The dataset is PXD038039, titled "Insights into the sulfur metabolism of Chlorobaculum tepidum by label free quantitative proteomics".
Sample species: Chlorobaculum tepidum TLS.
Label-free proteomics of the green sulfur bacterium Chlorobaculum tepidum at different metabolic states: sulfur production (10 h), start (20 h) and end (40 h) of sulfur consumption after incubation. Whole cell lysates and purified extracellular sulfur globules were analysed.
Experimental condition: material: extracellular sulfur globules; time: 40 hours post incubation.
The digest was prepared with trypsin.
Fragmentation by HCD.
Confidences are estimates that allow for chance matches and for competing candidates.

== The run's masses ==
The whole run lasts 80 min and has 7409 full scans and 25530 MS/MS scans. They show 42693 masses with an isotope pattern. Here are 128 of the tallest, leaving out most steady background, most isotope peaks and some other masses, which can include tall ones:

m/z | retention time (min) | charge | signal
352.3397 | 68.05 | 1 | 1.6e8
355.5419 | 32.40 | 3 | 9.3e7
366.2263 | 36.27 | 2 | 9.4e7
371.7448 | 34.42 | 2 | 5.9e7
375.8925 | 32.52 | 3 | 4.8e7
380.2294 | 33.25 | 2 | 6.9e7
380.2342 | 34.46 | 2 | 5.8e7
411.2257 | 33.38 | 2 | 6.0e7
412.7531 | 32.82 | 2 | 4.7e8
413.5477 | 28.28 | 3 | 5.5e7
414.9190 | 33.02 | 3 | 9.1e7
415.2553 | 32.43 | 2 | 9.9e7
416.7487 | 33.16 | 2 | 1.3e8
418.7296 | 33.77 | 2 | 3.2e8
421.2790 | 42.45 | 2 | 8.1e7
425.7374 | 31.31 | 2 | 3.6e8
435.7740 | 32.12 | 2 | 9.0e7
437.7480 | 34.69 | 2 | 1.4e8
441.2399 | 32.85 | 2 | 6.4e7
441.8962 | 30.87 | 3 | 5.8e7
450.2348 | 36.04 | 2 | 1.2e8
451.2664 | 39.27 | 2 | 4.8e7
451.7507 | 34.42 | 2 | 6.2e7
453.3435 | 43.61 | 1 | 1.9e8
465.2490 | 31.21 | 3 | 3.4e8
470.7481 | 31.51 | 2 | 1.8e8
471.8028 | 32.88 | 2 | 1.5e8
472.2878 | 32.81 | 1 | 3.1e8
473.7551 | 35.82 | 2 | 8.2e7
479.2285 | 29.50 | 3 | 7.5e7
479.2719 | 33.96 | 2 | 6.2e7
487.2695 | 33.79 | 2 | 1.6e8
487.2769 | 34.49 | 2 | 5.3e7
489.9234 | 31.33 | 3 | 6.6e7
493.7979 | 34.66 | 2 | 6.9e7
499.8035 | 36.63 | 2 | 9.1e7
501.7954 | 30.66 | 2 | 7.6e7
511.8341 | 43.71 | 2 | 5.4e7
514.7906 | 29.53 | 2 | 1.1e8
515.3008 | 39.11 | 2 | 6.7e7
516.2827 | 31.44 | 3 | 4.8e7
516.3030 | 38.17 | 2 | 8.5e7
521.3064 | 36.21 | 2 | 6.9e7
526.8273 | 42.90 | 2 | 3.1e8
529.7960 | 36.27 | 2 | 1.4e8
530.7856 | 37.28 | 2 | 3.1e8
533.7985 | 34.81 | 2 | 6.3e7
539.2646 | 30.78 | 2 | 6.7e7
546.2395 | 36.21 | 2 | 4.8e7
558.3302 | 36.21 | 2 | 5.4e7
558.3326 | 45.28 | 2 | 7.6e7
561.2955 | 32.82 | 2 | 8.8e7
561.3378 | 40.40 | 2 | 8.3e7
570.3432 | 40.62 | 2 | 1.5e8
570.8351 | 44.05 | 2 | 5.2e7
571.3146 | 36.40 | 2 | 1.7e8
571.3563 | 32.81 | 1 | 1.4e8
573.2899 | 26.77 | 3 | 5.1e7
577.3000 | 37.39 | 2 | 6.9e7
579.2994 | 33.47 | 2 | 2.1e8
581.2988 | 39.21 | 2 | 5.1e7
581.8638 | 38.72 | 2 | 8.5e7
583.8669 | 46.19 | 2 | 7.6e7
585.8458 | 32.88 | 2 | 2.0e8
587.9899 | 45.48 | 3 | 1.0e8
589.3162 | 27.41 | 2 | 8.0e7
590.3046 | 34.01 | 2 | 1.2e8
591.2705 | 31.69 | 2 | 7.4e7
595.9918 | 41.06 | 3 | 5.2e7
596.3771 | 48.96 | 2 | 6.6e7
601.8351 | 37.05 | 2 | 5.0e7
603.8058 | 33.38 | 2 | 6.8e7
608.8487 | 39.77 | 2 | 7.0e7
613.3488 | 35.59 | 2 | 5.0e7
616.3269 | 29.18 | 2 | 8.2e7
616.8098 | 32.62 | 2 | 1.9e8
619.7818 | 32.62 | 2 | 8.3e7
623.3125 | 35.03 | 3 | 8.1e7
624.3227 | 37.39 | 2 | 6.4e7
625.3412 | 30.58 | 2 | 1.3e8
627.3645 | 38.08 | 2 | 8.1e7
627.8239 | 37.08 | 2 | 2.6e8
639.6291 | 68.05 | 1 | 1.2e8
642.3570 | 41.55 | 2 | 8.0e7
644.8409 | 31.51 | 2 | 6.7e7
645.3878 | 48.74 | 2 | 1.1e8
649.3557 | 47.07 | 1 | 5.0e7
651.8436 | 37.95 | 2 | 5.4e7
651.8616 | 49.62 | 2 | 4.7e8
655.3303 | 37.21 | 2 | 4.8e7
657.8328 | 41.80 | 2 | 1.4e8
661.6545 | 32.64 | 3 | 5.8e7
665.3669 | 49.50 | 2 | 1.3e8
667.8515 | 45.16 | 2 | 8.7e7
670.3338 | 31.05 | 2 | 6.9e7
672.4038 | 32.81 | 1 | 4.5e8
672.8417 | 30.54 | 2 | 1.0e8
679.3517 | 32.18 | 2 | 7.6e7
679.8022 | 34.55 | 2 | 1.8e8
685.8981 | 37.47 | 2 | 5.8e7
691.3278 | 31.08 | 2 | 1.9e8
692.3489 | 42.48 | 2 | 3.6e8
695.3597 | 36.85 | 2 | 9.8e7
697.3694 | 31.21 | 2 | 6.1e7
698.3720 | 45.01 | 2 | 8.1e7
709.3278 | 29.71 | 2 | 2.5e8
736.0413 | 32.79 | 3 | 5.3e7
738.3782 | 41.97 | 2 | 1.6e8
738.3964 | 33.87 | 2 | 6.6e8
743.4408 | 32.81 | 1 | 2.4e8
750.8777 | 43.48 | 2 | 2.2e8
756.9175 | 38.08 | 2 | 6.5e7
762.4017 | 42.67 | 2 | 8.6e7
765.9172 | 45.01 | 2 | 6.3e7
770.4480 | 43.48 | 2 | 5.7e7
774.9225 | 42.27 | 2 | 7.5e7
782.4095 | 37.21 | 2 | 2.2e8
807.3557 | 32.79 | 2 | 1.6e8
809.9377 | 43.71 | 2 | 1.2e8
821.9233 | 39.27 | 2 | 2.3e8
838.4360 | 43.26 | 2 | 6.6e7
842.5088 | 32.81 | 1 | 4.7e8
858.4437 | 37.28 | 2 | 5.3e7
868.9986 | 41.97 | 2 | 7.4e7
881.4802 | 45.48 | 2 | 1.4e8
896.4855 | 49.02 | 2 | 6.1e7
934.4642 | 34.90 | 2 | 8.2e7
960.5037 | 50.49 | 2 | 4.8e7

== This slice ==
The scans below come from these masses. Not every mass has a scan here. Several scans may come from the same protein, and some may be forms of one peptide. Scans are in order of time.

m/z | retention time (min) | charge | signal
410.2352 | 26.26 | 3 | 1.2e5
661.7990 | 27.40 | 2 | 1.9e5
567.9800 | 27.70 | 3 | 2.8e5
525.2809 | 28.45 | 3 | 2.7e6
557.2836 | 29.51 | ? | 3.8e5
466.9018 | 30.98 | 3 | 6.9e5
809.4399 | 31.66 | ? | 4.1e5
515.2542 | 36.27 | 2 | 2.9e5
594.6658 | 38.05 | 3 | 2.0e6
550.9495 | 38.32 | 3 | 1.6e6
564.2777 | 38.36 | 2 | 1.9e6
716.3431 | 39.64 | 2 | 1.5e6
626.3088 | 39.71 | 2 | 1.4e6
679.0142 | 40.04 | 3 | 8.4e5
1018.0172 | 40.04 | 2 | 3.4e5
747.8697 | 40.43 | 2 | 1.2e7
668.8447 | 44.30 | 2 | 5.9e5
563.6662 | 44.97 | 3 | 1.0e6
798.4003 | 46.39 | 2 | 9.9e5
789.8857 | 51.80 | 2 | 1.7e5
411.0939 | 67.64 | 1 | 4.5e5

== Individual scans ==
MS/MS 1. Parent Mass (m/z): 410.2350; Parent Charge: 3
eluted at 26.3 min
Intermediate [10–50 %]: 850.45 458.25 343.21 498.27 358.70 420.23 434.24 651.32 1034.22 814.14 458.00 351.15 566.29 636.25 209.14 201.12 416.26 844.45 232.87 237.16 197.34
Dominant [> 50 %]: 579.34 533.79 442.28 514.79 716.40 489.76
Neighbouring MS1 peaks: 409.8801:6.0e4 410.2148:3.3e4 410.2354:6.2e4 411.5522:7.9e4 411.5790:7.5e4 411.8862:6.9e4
Interpreted peaks: none made
Rank 1: not identified

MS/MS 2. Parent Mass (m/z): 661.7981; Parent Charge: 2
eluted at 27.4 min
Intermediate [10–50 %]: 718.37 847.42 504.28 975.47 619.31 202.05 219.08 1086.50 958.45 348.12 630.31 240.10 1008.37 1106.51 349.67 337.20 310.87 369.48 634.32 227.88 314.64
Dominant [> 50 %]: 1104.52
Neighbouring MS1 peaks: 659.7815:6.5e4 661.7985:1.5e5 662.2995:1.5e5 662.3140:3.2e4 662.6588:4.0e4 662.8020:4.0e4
Interpreted peaks:
y4	504.28
y5	619.31
y6	718.37
y7	847.42
y8	975.47
y9	1104.52
b2	219.08
b3	348.12
y8-NH3	958.45
y9-H2O	1086.50
Rank 1: AM(+15.99)EQEVDESIR
Probability: 0.99

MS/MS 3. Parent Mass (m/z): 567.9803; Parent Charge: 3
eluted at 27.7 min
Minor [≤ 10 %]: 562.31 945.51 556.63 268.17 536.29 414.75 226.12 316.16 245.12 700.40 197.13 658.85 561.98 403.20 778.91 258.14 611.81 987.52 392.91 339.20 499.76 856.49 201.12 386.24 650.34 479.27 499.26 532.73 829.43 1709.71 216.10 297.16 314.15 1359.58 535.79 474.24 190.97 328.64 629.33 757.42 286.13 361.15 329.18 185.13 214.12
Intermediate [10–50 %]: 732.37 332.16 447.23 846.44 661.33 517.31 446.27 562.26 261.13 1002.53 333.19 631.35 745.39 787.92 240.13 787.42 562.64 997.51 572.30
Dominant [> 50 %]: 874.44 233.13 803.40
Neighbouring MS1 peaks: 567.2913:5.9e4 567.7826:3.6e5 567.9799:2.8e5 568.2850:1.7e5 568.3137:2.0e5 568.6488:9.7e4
Interpreted peaks:
y3	333.19
y4	446.27
y5	517.31
y6	631.35
y7	745.39
y8	846.44
y9	945.51
y10	1002.53
y13++	658.85
y16++	787.42
b4	386.24
b6	572.30
b7	700.40
b8	757.42
b9	856.49
b10++	479.27
y2-NH3	245.12
y3-NH3	316.16
y13-NH3++	650.34
y16-NH3++	778.91
parent-H2O+++	561.98
parent-NH3+++	562.31
internal-GSI-H2O	240.13
internal-GSI	258.14
internal-GSIA	329.18
parent-NH3+++ isotope	562.64
y16++ isotope	787.92
Rank 1: KGSIADKGVTNNAIASR
Probability: 0.99
Probable co-eluting peptide: M(+15.99)IAAAVDGGASR (2+, m/z 567.78): b2 261.13, b3 332.16, b4 403.20, y5 447.23, b5 474.24, y6 562.26, y7 661.33, y8 732.37, y9 803.40, y10 874.44, y11 987.52

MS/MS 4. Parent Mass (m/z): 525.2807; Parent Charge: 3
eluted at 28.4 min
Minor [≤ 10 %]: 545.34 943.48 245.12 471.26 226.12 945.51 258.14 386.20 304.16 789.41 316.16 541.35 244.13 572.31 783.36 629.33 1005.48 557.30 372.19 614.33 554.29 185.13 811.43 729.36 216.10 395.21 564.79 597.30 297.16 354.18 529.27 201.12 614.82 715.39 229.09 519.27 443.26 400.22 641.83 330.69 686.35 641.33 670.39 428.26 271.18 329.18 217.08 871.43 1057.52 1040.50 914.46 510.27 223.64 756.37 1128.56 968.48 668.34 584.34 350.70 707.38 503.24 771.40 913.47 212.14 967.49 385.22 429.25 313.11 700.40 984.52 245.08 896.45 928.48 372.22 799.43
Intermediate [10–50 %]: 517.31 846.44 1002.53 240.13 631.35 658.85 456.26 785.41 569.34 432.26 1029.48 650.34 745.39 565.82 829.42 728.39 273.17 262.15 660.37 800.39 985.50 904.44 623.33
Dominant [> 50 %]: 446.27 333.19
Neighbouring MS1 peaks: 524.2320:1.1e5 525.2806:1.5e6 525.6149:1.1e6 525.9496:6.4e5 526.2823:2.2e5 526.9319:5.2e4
Against scan 3, this peptide measures about 128.10 Da lighter. Shared peaks include that scan's y4, y5, y6, y7, y8, y9, y10 and y13++. Shifted by that mass: that scan's b4 to 258.14 (b3 here), b7 to 572.31 (b6 here), b8 to 629.33 (b7 here), b9 to 728.39 (b8 here).
Interpreted peaks:
y2	262.15
y3	333.19
y4	446.27
y4++	223.64
y5	517.31
y6	631.35
y7	745.39
y8	846.44
y9	945.51
y10	1002.53
y11++	565.82
y12++	623.33
y13++	658.85
y14++	715.39
b3	258.14
b4	329.18
b6	572.31
b7	629.33
b8	728.39
b10	943.48
b11	1057.52
b11++	529.27
b12	1128.56
b12++	564.79
y2-NH3	245.12
y3-NH3	316.16
y4-H2O	428.26
y4-NH3	429.25
y6-NH3	614.33
y8-NH3	829.42
y9-NH3	928.48
y10-H2O	984.52
y10-NH3	985.50
y11-NH3++	557.30
y12-NH3++	614.82
y13-NH3++	650.34
b3-H2O	240.13
b6-H2O	554.29
b9-H2O	811.43
b11-NH3	1040.50
a8	700.40
parent-H2O+++	519.27
internal-IA	185.13
internal-SI	201.12
internal-TN	216.10
internal-NN	229.09
internal-DK	244.13
internal-ADKG	372.19
internal-DKGV	400.22
Rank 1: GSIADKGVTNNAIASR
Probability: 0.99

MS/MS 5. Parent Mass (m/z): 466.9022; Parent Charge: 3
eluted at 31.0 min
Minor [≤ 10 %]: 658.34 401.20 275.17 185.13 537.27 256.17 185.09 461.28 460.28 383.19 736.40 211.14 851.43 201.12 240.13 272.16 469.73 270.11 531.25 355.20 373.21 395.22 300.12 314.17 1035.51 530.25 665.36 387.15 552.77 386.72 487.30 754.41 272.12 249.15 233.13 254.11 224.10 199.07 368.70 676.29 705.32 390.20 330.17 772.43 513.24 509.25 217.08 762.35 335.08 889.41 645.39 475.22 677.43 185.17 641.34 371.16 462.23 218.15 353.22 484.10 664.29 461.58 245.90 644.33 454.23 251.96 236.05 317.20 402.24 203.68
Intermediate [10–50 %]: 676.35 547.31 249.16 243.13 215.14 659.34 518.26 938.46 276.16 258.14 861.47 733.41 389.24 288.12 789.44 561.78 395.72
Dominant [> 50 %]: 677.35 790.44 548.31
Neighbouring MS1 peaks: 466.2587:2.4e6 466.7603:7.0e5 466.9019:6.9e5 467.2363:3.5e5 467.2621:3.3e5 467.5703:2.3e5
Interpreted peaks:
y2	218.15
y3	275.17
y4	390.20
y5	537.27
y6	665.36
y7	736.40
y7++	368.70
y8	851.43
y9	938.46
y9++	469.73
y10	1035.51
y10++	518.26
y11++	561.78
y2-NH3	201.12
y3-NH3	258.14
y10-H2O++	509.25
y11-H2O++	552.77
a2	249.16
Rank 1: YLSPSDAKFDGAK
Probability: 0.99
Probable co-eluting peptide: AAIESALEK (2+, m/z 466.26): b3 256.17, y2 276.16, y3 389.24, y4 460.28, y5 547.31, y6 676.35, y7 789.44

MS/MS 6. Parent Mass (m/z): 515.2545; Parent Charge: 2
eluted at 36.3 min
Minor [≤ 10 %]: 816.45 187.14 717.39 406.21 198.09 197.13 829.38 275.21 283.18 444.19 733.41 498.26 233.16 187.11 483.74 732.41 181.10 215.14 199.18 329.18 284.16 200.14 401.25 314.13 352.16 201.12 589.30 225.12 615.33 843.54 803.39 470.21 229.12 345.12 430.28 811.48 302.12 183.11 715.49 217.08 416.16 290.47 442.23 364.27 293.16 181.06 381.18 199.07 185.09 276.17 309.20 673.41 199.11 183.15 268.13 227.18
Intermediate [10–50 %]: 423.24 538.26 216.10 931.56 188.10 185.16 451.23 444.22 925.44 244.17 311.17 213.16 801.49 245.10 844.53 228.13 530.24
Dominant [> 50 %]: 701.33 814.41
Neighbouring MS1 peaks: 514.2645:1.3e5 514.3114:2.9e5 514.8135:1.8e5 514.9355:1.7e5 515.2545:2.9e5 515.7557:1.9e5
Interpreted peaks:
y3	423.24
y4	538.26
y5	701.33
y6	814.41
b2	216.10
b3	329.18
y3-NH3	406.21
b2-H2O	198.09
b2-NH3	199.07
b3-H2O	311.17
a2	188.10
internal-TL-CO	187.14
internal-TL-H2O	197.13
internal-TL	215.14
internal-DT	217.08
Rank 1: NTLYDTFR
Probability: 0.98

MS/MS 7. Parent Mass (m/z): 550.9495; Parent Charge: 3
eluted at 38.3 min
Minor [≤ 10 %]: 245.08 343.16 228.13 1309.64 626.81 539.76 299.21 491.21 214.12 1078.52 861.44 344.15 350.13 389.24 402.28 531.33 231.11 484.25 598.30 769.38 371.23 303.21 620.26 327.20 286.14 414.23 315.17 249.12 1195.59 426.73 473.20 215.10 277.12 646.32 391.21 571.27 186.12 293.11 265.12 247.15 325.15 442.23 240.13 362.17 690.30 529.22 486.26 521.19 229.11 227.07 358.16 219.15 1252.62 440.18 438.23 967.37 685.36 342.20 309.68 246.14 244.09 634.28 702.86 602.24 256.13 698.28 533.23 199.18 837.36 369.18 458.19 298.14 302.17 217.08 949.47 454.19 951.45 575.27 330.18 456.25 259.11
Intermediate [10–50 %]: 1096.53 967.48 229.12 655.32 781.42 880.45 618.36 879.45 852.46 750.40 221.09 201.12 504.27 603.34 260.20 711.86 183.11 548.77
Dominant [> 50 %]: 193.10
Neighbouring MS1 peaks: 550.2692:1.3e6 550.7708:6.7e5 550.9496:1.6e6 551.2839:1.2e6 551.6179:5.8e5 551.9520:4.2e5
Interpreted peaks:
y2	303.21
y3	402.28
y4	531.33
y5	618.36
y5++	309.68
y6	781.42
y6++	391.21
y7	852.46
y7++	426.73
y8	967.48
y8++	484.25
y9	1096.53
y9++	548.77
y10	1195.59
y10++	598.30
y11	1252.62
y11++	626.81
y12	1309.64
y12++	655.32
y13++	711.86
y14++	769.38
b2	229.12
b3	342.20
b5	456.25
y8-H2O	949.47
y9-H2O	1078.52
y9-H2O++	539.76
y12-H2O++	646.32
y13-H2O++	702.86
b5-H2O	438.23
a2	201.12
internal-GGV	214.12
internal-SE	217.08
internal-ED-H2O	227.07
internal-LGG	228.13
internal-ED	245.08
internal-DLG	286.14
internal-LGGV	327.20
internal-DLGG	343.16
internal-VED	344.15
internal-DAY	350.13
Rank 1: LDLGGVEDAYSEVKR
Probability: 0.99

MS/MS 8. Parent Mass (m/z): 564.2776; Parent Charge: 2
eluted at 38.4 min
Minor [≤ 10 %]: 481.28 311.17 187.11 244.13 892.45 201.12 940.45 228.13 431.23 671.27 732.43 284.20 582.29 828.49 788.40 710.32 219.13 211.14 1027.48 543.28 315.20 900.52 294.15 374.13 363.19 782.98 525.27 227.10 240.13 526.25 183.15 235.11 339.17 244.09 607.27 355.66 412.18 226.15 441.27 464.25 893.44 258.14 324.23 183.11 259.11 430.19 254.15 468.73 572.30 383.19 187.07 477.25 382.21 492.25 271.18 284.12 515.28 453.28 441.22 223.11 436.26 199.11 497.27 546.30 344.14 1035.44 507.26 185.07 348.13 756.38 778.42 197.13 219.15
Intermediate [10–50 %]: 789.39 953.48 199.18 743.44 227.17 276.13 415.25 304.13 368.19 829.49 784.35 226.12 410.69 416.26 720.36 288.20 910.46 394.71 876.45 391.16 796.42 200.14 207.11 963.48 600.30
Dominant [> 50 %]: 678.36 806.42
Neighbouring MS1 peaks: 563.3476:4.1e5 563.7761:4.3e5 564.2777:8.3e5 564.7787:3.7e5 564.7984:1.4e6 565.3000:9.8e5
Interpreted peaks:
y2	288.20
y3	416.26
y5	678.36
y6	806.42
y7	953.48
y7++	477.25
y2-NH3	271.18
y4-NH3	546.30
y6-H2O	788.40
y6-NH3	789.39
y6-H2O++	394.71
y7-NH3++	468.73
b3-H2O	304.13
a3	294.15
internal-FQD	391.16
Rank 1: SSFQDFQLR
Probability: 0.99

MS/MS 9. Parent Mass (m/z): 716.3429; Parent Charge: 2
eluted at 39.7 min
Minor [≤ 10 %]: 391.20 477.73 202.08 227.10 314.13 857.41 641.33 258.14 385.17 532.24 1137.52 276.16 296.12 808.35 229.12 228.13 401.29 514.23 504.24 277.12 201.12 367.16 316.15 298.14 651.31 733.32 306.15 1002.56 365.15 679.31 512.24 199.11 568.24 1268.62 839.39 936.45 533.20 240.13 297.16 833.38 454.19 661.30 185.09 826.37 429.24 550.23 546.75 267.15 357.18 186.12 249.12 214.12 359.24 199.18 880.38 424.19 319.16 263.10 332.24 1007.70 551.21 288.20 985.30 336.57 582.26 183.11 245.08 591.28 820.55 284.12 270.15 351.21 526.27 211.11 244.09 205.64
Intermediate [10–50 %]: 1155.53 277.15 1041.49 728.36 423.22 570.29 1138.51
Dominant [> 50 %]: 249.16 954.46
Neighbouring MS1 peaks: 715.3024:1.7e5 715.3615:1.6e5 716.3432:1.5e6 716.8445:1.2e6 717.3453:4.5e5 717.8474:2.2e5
Interpreted peaks:
y2	276.16
y3	423.22
y4	570.29
y5	641.33
y6	728.36
y7	857.41
y8	954.46
y8++	477.73
y9	1041.49
y10	1155.53
y11	1268.62
b2	277.15
b3	391.20
y2-H2O	258.14
y7-H2O	839.39
y8-H2O	936.45
y9-H2O++	512.24
y10-H2O	1137.52
a2	249.16
internal-SP	185.09
internal-PE-CO	199.11
internal-NS	202.08
internal-PE	227.10
internal-IN	228.13
internal-FE-CO	249.12
internal-FE	277.12
internal-SPE-H2O	296.12
internal-SAF	306.15
internal-SPE	314.13
internal-PESA	385.17
internal-FFE	424.19
internal-PESAF	532.24
internal-PESAFF	679.31
Rank 1: YINSPESAFFEK
Probability: 0.99

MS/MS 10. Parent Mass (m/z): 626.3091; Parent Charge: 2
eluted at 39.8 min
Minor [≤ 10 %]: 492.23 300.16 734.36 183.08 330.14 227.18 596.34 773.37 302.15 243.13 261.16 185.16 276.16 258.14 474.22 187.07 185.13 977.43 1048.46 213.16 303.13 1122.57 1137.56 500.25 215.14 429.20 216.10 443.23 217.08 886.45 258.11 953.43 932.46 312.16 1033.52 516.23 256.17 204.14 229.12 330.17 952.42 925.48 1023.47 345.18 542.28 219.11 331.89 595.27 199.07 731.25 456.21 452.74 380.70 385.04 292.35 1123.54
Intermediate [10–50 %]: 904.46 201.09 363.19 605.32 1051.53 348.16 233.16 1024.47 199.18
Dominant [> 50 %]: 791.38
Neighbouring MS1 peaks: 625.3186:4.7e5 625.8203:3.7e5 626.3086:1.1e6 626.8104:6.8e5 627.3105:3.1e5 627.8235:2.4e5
Interpreted peaks:
y2	276.16
y3	363.19
y4	492.23
y5	605.32
y6	734.36
y7	791.38
y8	904.46
y8++	452.74
y9	1051.53
y10	1122.57
b2	201.09
b3	348.16
y2-H2O	258.14
y3-H2O	345.18
y4-H2O	474.22
y7-H2O	773.37
y8-H2O	886.45
y9-H2O	1033.52
b2-H2O	183.08
b3-H2O	330.14
b4-H2O	443.23
b5-H2O	500.25
internal-GE	187.07
internal-ES-H2O	199.07
internal-EL-CO	215.14
internal-ES	217.08
internal-AF	219.11
internal-FL-CO	233.16
internal-EL	243.13
internal-FL	261.16
internal-LGE	300.16
internal-LES-H2O	312.16
internal-LES	330.17
internal-GELE	429.20
Rank 1: EAFLGELESEK
Probability: 0.99

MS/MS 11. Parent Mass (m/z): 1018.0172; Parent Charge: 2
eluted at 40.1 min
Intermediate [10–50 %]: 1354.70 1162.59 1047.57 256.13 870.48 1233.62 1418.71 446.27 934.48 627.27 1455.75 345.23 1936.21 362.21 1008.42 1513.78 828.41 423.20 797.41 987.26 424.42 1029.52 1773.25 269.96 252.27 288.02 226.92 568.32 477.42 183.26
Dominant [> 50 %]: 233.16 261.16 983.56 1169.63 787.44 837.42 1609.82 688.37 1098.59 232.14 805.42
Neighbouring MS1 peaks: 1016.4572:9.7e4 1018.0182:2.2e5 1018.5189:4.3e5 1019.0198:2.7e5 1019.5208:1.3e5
Interpreted peaks:
y2	232.14
y3	345.23
y4	446.27
y6	688.37
y7	787.44
y8	934.48
y9	1047.57
y10	1162.59
y11	1233.62
y13	1418.71
y16++	837.42
b2	261.16
b3	362.21
y8-CH4SO	870.48
y9-CH4SO	983.56
y10-CH4SO	1098.59
y11-CH4SO	1169.63
y13-CH4SO	1354.70
y14-CH4SO	1455.75
y16-CH4SO	1609.82
y16-CH4SO++	805.42
y16-H2O++	828.41
a2	233.16
internal-TPG	256.13
Rank 1: FLTPGTGQADLM(+15.99)VNQTIGR
Probability: 0.99

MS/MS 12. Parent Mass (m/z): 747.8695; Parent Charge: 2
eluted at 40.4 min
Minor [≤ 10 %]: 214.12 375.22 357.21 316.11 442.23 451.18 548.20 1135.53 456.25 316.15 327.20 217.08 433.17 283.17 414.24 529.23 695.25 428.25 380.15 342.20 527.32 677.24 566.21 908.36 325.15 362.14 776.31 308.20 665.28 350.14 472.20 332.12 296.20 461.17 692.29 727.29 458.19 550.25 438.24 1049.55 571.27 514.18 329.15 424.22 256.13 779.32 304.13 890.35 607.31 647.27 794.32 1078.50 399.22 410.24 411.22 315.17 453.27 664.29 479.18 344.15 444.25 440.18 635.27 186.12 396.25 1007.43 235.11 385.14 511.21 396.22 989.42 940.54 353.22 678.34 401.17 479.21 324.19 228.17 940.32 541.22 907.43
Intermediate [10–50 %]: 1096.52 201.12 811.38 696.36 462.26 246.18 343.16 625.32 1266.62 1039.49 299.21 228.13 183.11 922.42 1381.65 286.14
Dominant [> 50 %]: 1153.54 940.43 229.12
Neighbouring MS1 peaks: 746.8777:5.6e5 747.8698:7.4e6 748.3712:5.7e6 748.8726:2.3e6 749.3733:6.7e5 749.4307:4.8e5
Relative to scan 7, the neutral mass is about 156.10 Da lighter. Recurring here: scan 7's b2, b3 and b5. Shifted by that mass: scan 7's y3 to 246.18 (y2 here), y4 to 375.22 (y3 here), y5 to 462.26 (y4 here), y6 to 625.32 (y5 here), y7 to 696.36 (y6 here).
Interpreted peaks:
y2	246.18
y3	375.22
y4	462.26
y5	625.32
y6	696.36
y7	811.38
y8	940.43
y9	1039.49
y10	1096.52
y11	1153.54
y12	1266.62
y13	1381.65
b2	229.12
b3	342.20
b4	399.22
b5	456.25
y2-H2O	228.17
y3-H2O	357.21
y4-H2O	444.25
y5-H2O	607.31
y6-H2O	678.34
y8-H2O	922.42
y10-H2O	1078.50
y11-H2O	1135.53
b3-H2O	324.19
b5-H2O	438.24
a2	201.12
a5	428.25
internal-GGV	214.12
internal-SE	217.08
internal-LGG	228.13
internal-AY	235.11
internal-DLG	286.14
internal-EDA	316.11
internal-SEV	316.15
internal-LGGV	327.20
internal-DLGG	343.16
internal-VED	344.15
internal-DAY	350.14
internal-YSE-H2O	362.14
internal-YSE	380.15
internal-GVED	401.17
internal-AYSE	451.18
internal-EDAY	479.18
internal-YSEV	479.21
Rank 1: LDLGGVEDAYSEVK
Probability: 0.99

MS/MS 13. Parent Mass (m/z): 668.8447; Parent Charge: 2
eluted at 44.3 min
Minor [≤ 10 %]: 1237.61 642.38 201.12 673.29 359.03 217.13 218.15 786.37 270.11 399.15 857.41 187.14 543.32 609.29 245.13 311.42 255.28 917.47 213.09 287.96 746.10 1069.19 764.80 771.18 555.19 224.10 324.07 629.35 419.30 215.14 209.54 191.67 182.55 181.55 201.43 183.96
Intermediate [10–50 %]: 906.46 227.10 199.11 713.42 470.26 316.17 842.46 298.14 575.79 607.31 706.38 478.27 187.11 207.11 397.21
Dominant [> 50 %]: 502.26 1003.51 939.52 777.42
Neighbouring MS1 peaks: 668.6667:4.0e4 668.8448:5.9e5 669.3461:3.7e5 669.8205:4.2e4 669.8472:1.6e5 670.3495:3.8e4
Interpreted peaks:
y2	218.15
y4	478.27
y5	607.31
y6	706.38
y7	777.42
y8	906.46
y9	1003.51
y9++	502.26
y10++	575.79
y11	1237.61
b2	187.11
y2-NH3	201.12
y5-CH4SO	543.32
y6-CH4SO	642.38
y7-CH4SO	713.42
y8-CH4SO	842.46
y9-CH4SO	939.52
y9-CH4SO++	470.26
b3-H2O	316.17
internal-PE-CO	199.11
internal-FP-CO	217.13
internal-PE	227.10
internal-FP	245.13
internal-PEA	298.14
internal-PEAV	397.21
internal-PEAVEM(+15.99)	673.29
Rank 1: VSFPEAVEM(+15.99)LAK
Probability: 0.99

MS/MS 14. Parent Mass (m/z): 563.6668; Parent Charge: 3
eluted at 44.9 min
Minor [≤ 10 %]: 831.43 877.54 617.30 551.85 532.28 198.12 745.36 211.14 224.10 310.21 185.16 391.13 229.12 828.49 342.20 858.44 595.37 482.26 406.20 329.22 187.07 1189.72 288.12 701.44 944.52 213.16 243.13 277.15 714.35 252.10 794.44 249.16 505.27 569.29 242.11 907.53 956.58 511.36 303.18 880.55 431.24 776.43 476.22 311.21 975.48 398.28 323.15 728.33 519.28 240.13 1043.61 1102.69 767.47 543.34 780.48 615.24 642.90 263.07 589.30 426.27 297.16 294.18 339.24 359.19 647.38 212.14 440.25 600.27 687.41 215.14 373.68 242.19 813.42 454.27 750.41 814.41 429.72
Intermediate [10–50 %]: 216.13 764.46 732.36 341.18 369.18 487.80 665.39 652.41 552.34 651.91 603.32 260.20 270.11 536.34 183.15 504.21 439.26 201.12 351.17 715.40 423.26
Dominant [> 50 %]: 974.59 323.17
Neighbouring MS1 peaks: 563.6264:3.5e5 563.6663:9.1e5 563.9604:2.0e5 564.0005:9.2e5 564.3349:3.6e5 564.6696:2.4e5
Interpreted peaks:
y2	260.20
y3	423.26
y4	536.34
y5	665.39
y6	764.46
y7	877.54
y8	974.59
y8++	487.80
y9	1102.69
y9++	551.85
y10	1189.72
y10++	595.37
y11++	651.91
y12++	701.44
y14++	780.48
b2	187.07
b3	288.12
b7	715.40
y2-H2O	242.19
y5-H2O	647.38
y8-H2O	956.58
y9-NH3++	543.34
y11-H2O++	642.90
b3-H2O	270.11
b4-H2O	369.18
b5-H2O	482.26
b6-H2O	569.29
b8-H2O	794.44
b9-H2O	907.53
b9-H2O++	454.27
a7	687.41
internal-PI-CO	183.15
internal-VL-CO	185.16
internal-SK-H2O	198.12
internal-TV	201.12
internal-PI	211.14
internal-VL	213.16
internal-EL-CO	215.14
internal-SK	216.13
internal-VE	229.12
internal-EL	243.13
internal-LY-CO	249.16
internal-LY	277.15
internal-PIV	310.21
internal-LSK-H2O	311.21
internal-LSK	329.22
internal-KPI	339.24
internal-IVE	342.20
internal-ELY	406.20
internal-LSKP	426.27
internal-PIVE	439.26
internal-VELY	505.27
internal-ELYL	519.28
internal-PIVEL	552.34
y11++ isotope	652.41
Rank 1: EGTVLSKPIVELYLK
Probability: 0.99
Probable co-eluting peptide: M(+15.99)DQLIQLVEATQQR (3+, m/z 563.63): b2 263.07, y2 303.18, b3 391.13, y3 431.24, b4 504.21, y4 532.28, y5 603.32, b5 617.30, y6 732.36, b6 745.36, y7 831.43, b7 858.44, y8 944.52

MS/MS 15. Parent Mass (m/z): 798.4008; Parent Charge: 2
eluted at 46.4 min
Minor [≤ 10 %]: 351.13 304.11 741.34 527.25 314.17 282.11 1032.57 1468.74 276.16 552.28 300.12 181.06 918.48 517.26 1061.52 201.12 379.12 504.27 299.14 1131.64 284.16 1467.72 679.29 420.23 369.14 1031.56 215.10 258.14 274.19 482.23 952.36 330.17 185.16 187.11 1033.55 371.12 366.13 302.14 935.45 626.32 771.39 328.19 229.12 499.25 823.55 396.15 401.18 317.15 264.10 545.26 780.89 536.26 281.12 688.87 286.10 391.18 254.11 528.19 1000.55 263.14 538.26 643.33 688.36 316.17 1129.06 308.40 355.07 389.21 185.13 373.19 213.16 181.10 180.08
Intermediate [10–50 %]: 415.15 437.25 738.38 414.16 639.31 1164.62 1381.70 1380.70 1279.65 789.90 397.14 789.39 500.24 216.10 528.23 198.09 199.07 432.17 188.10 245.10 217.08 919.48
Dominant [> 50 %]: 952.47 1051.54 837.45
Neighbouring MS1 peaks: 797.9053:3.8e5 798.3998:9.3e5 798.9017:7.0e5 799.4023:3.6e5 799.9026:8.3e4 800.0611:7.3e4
Interpreted peaks:
y2	274.19
y3	437.25
y4	552.28
y5	639.31
y6	738.38
y7	837.45
y8	952.47
y9	1051.54
y10	1164.62
y11	1279.65
y12	1380.70
y13	1467.72
b2	216.10
b3	317.15
b4	432.17
b5	545.26
y3-NH3	420.23
y8-NH3	935.45
b2-H2O	198.09
b2-NH3	199.07
b3-H2O	299.14
b3-NH3	300.12
b4-H2O	414.16
b4-NH3	415.15
b5-H2O	527.25
b5-NH3	528.23
b6-H2O	626.32
b7-H2O	741.34
a2	188.10
a5	517.26
parent-H2O++	789.39
internal-IV-CO	185.16
internal-VS	187.11
internal-DI-CO	201.12
internal-IV	213.16
internal-VD	215.10
internal-TD	217.08
internal-DI	229.12
internal-YV	263.14
internal-STD-H2O	286.10
internal-VSD	302.14
internal-STD	304.11
internal-VDV	314.17
internal-DIV	328.19
internal-TDI	330.17
internal-SDY	366.13
parent-H2O++ isotope	789.90
y12 isotope	1381.70
y13 isotope	1468.74
Rank 1: QSTDIVDVVSDYVR
Probability: 0.99

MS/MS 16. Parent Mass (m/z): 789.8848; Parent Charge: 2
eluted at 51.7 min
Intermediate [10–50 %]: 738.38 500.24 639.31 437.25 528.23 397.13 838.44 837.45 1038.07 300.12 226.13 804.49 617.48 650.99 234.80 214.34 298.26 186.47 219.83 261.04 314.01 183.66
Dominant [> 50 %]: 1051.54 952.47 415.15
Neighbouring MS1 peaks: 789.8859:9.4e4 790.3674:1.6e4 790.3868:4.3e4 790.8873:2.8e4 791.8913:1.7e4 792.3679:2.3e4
Against scan 15, the neutral mass is about 17.03 Da lighter. Shared peaks include that scan's y3, y5, y6, y7, y8 and y9. Moved by the same mass: that scan's b3 to 300.12, b4 to 415.15, b5 to 528.23.
Interpreted peaks:
y3	437.25
y5	639.31
y6	738.38
y7	837.45
y8	952.47
y9	1051.54
b3	300.12
b4	415.15
b5	528.23
b4-H2O	397.13
a5	500.24
Rank 1: (-17.03)-QSTDIVDVVSDYVR
Probability: 0.99

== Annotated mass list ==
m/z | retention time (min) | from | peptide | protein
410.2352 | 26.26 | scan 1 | unassigned | -
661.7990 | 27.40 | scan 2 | AM(+15.99)EQEVDESIR | dnaG
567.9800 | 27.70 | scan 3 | KGSIADKGVTNNAIASR | purC
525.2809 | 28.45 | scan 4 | GSIADKGVTNNAIASR | purC
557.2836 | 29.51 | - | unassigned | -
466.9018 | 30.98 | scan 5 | YLSPSDAKFDGAK | Outer surface protein, putative (Q8KAL2)
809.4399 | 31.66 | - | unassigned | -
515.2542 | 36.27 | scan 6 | NTLYDTFR | dnaG
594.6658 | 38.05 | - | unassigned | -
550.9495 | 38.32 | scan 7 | LDLGGVEDAYSEVKR | purC
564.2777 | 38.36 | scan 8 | SSFQDFQLR | dnaG
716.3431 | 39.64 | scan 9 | YINSPESAFFEK | dnaG
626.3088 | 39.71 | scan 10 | EAFLGELESEK | dnaG
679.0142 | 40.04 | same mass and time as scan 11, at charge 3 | FLTPGTGQADLM(+15.99)VNQTIGR | Uncharacterized protein (Q8KDL2)
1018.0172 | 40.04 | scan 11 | FLTPGTGQADLM(+15.99)VNQTIGR | Uncharacterized protein (Q8KDL2)
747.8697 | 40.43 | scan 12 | LDLGGVEDAYSEVK | purC
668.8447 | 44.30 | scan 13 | VSFPEAVEM(+15.99)LAK | dnaG
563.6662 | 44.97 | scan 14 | EGTVLSKPIVELYLK | purC
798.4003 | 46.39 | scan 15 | QSTDIVDVVSDYVR | dnaG
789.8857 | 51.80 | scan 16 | (-17.03)-QSTDIVDVVSDYVR | dnaG
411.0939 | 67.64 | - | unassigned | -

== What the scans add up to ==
- Scans 2, 6, 8, 9, 10, 13, 15 and 16: 7 peptides of DNA primase (dnaG, Q8KC38). These scans cover residues 7-20, 72-83, 187-194, 225-236, 348-367 and 610-620 of its 625 residues.
- Scans 3, 4, 7, 12 and 14: 5 peptides of Phosphoribosylaminoimidazole-succinocarboxamide synthase (purC, Q8KDT4). These scans cover residues 40-56, 109-123 and 216-230 of its 235 residues.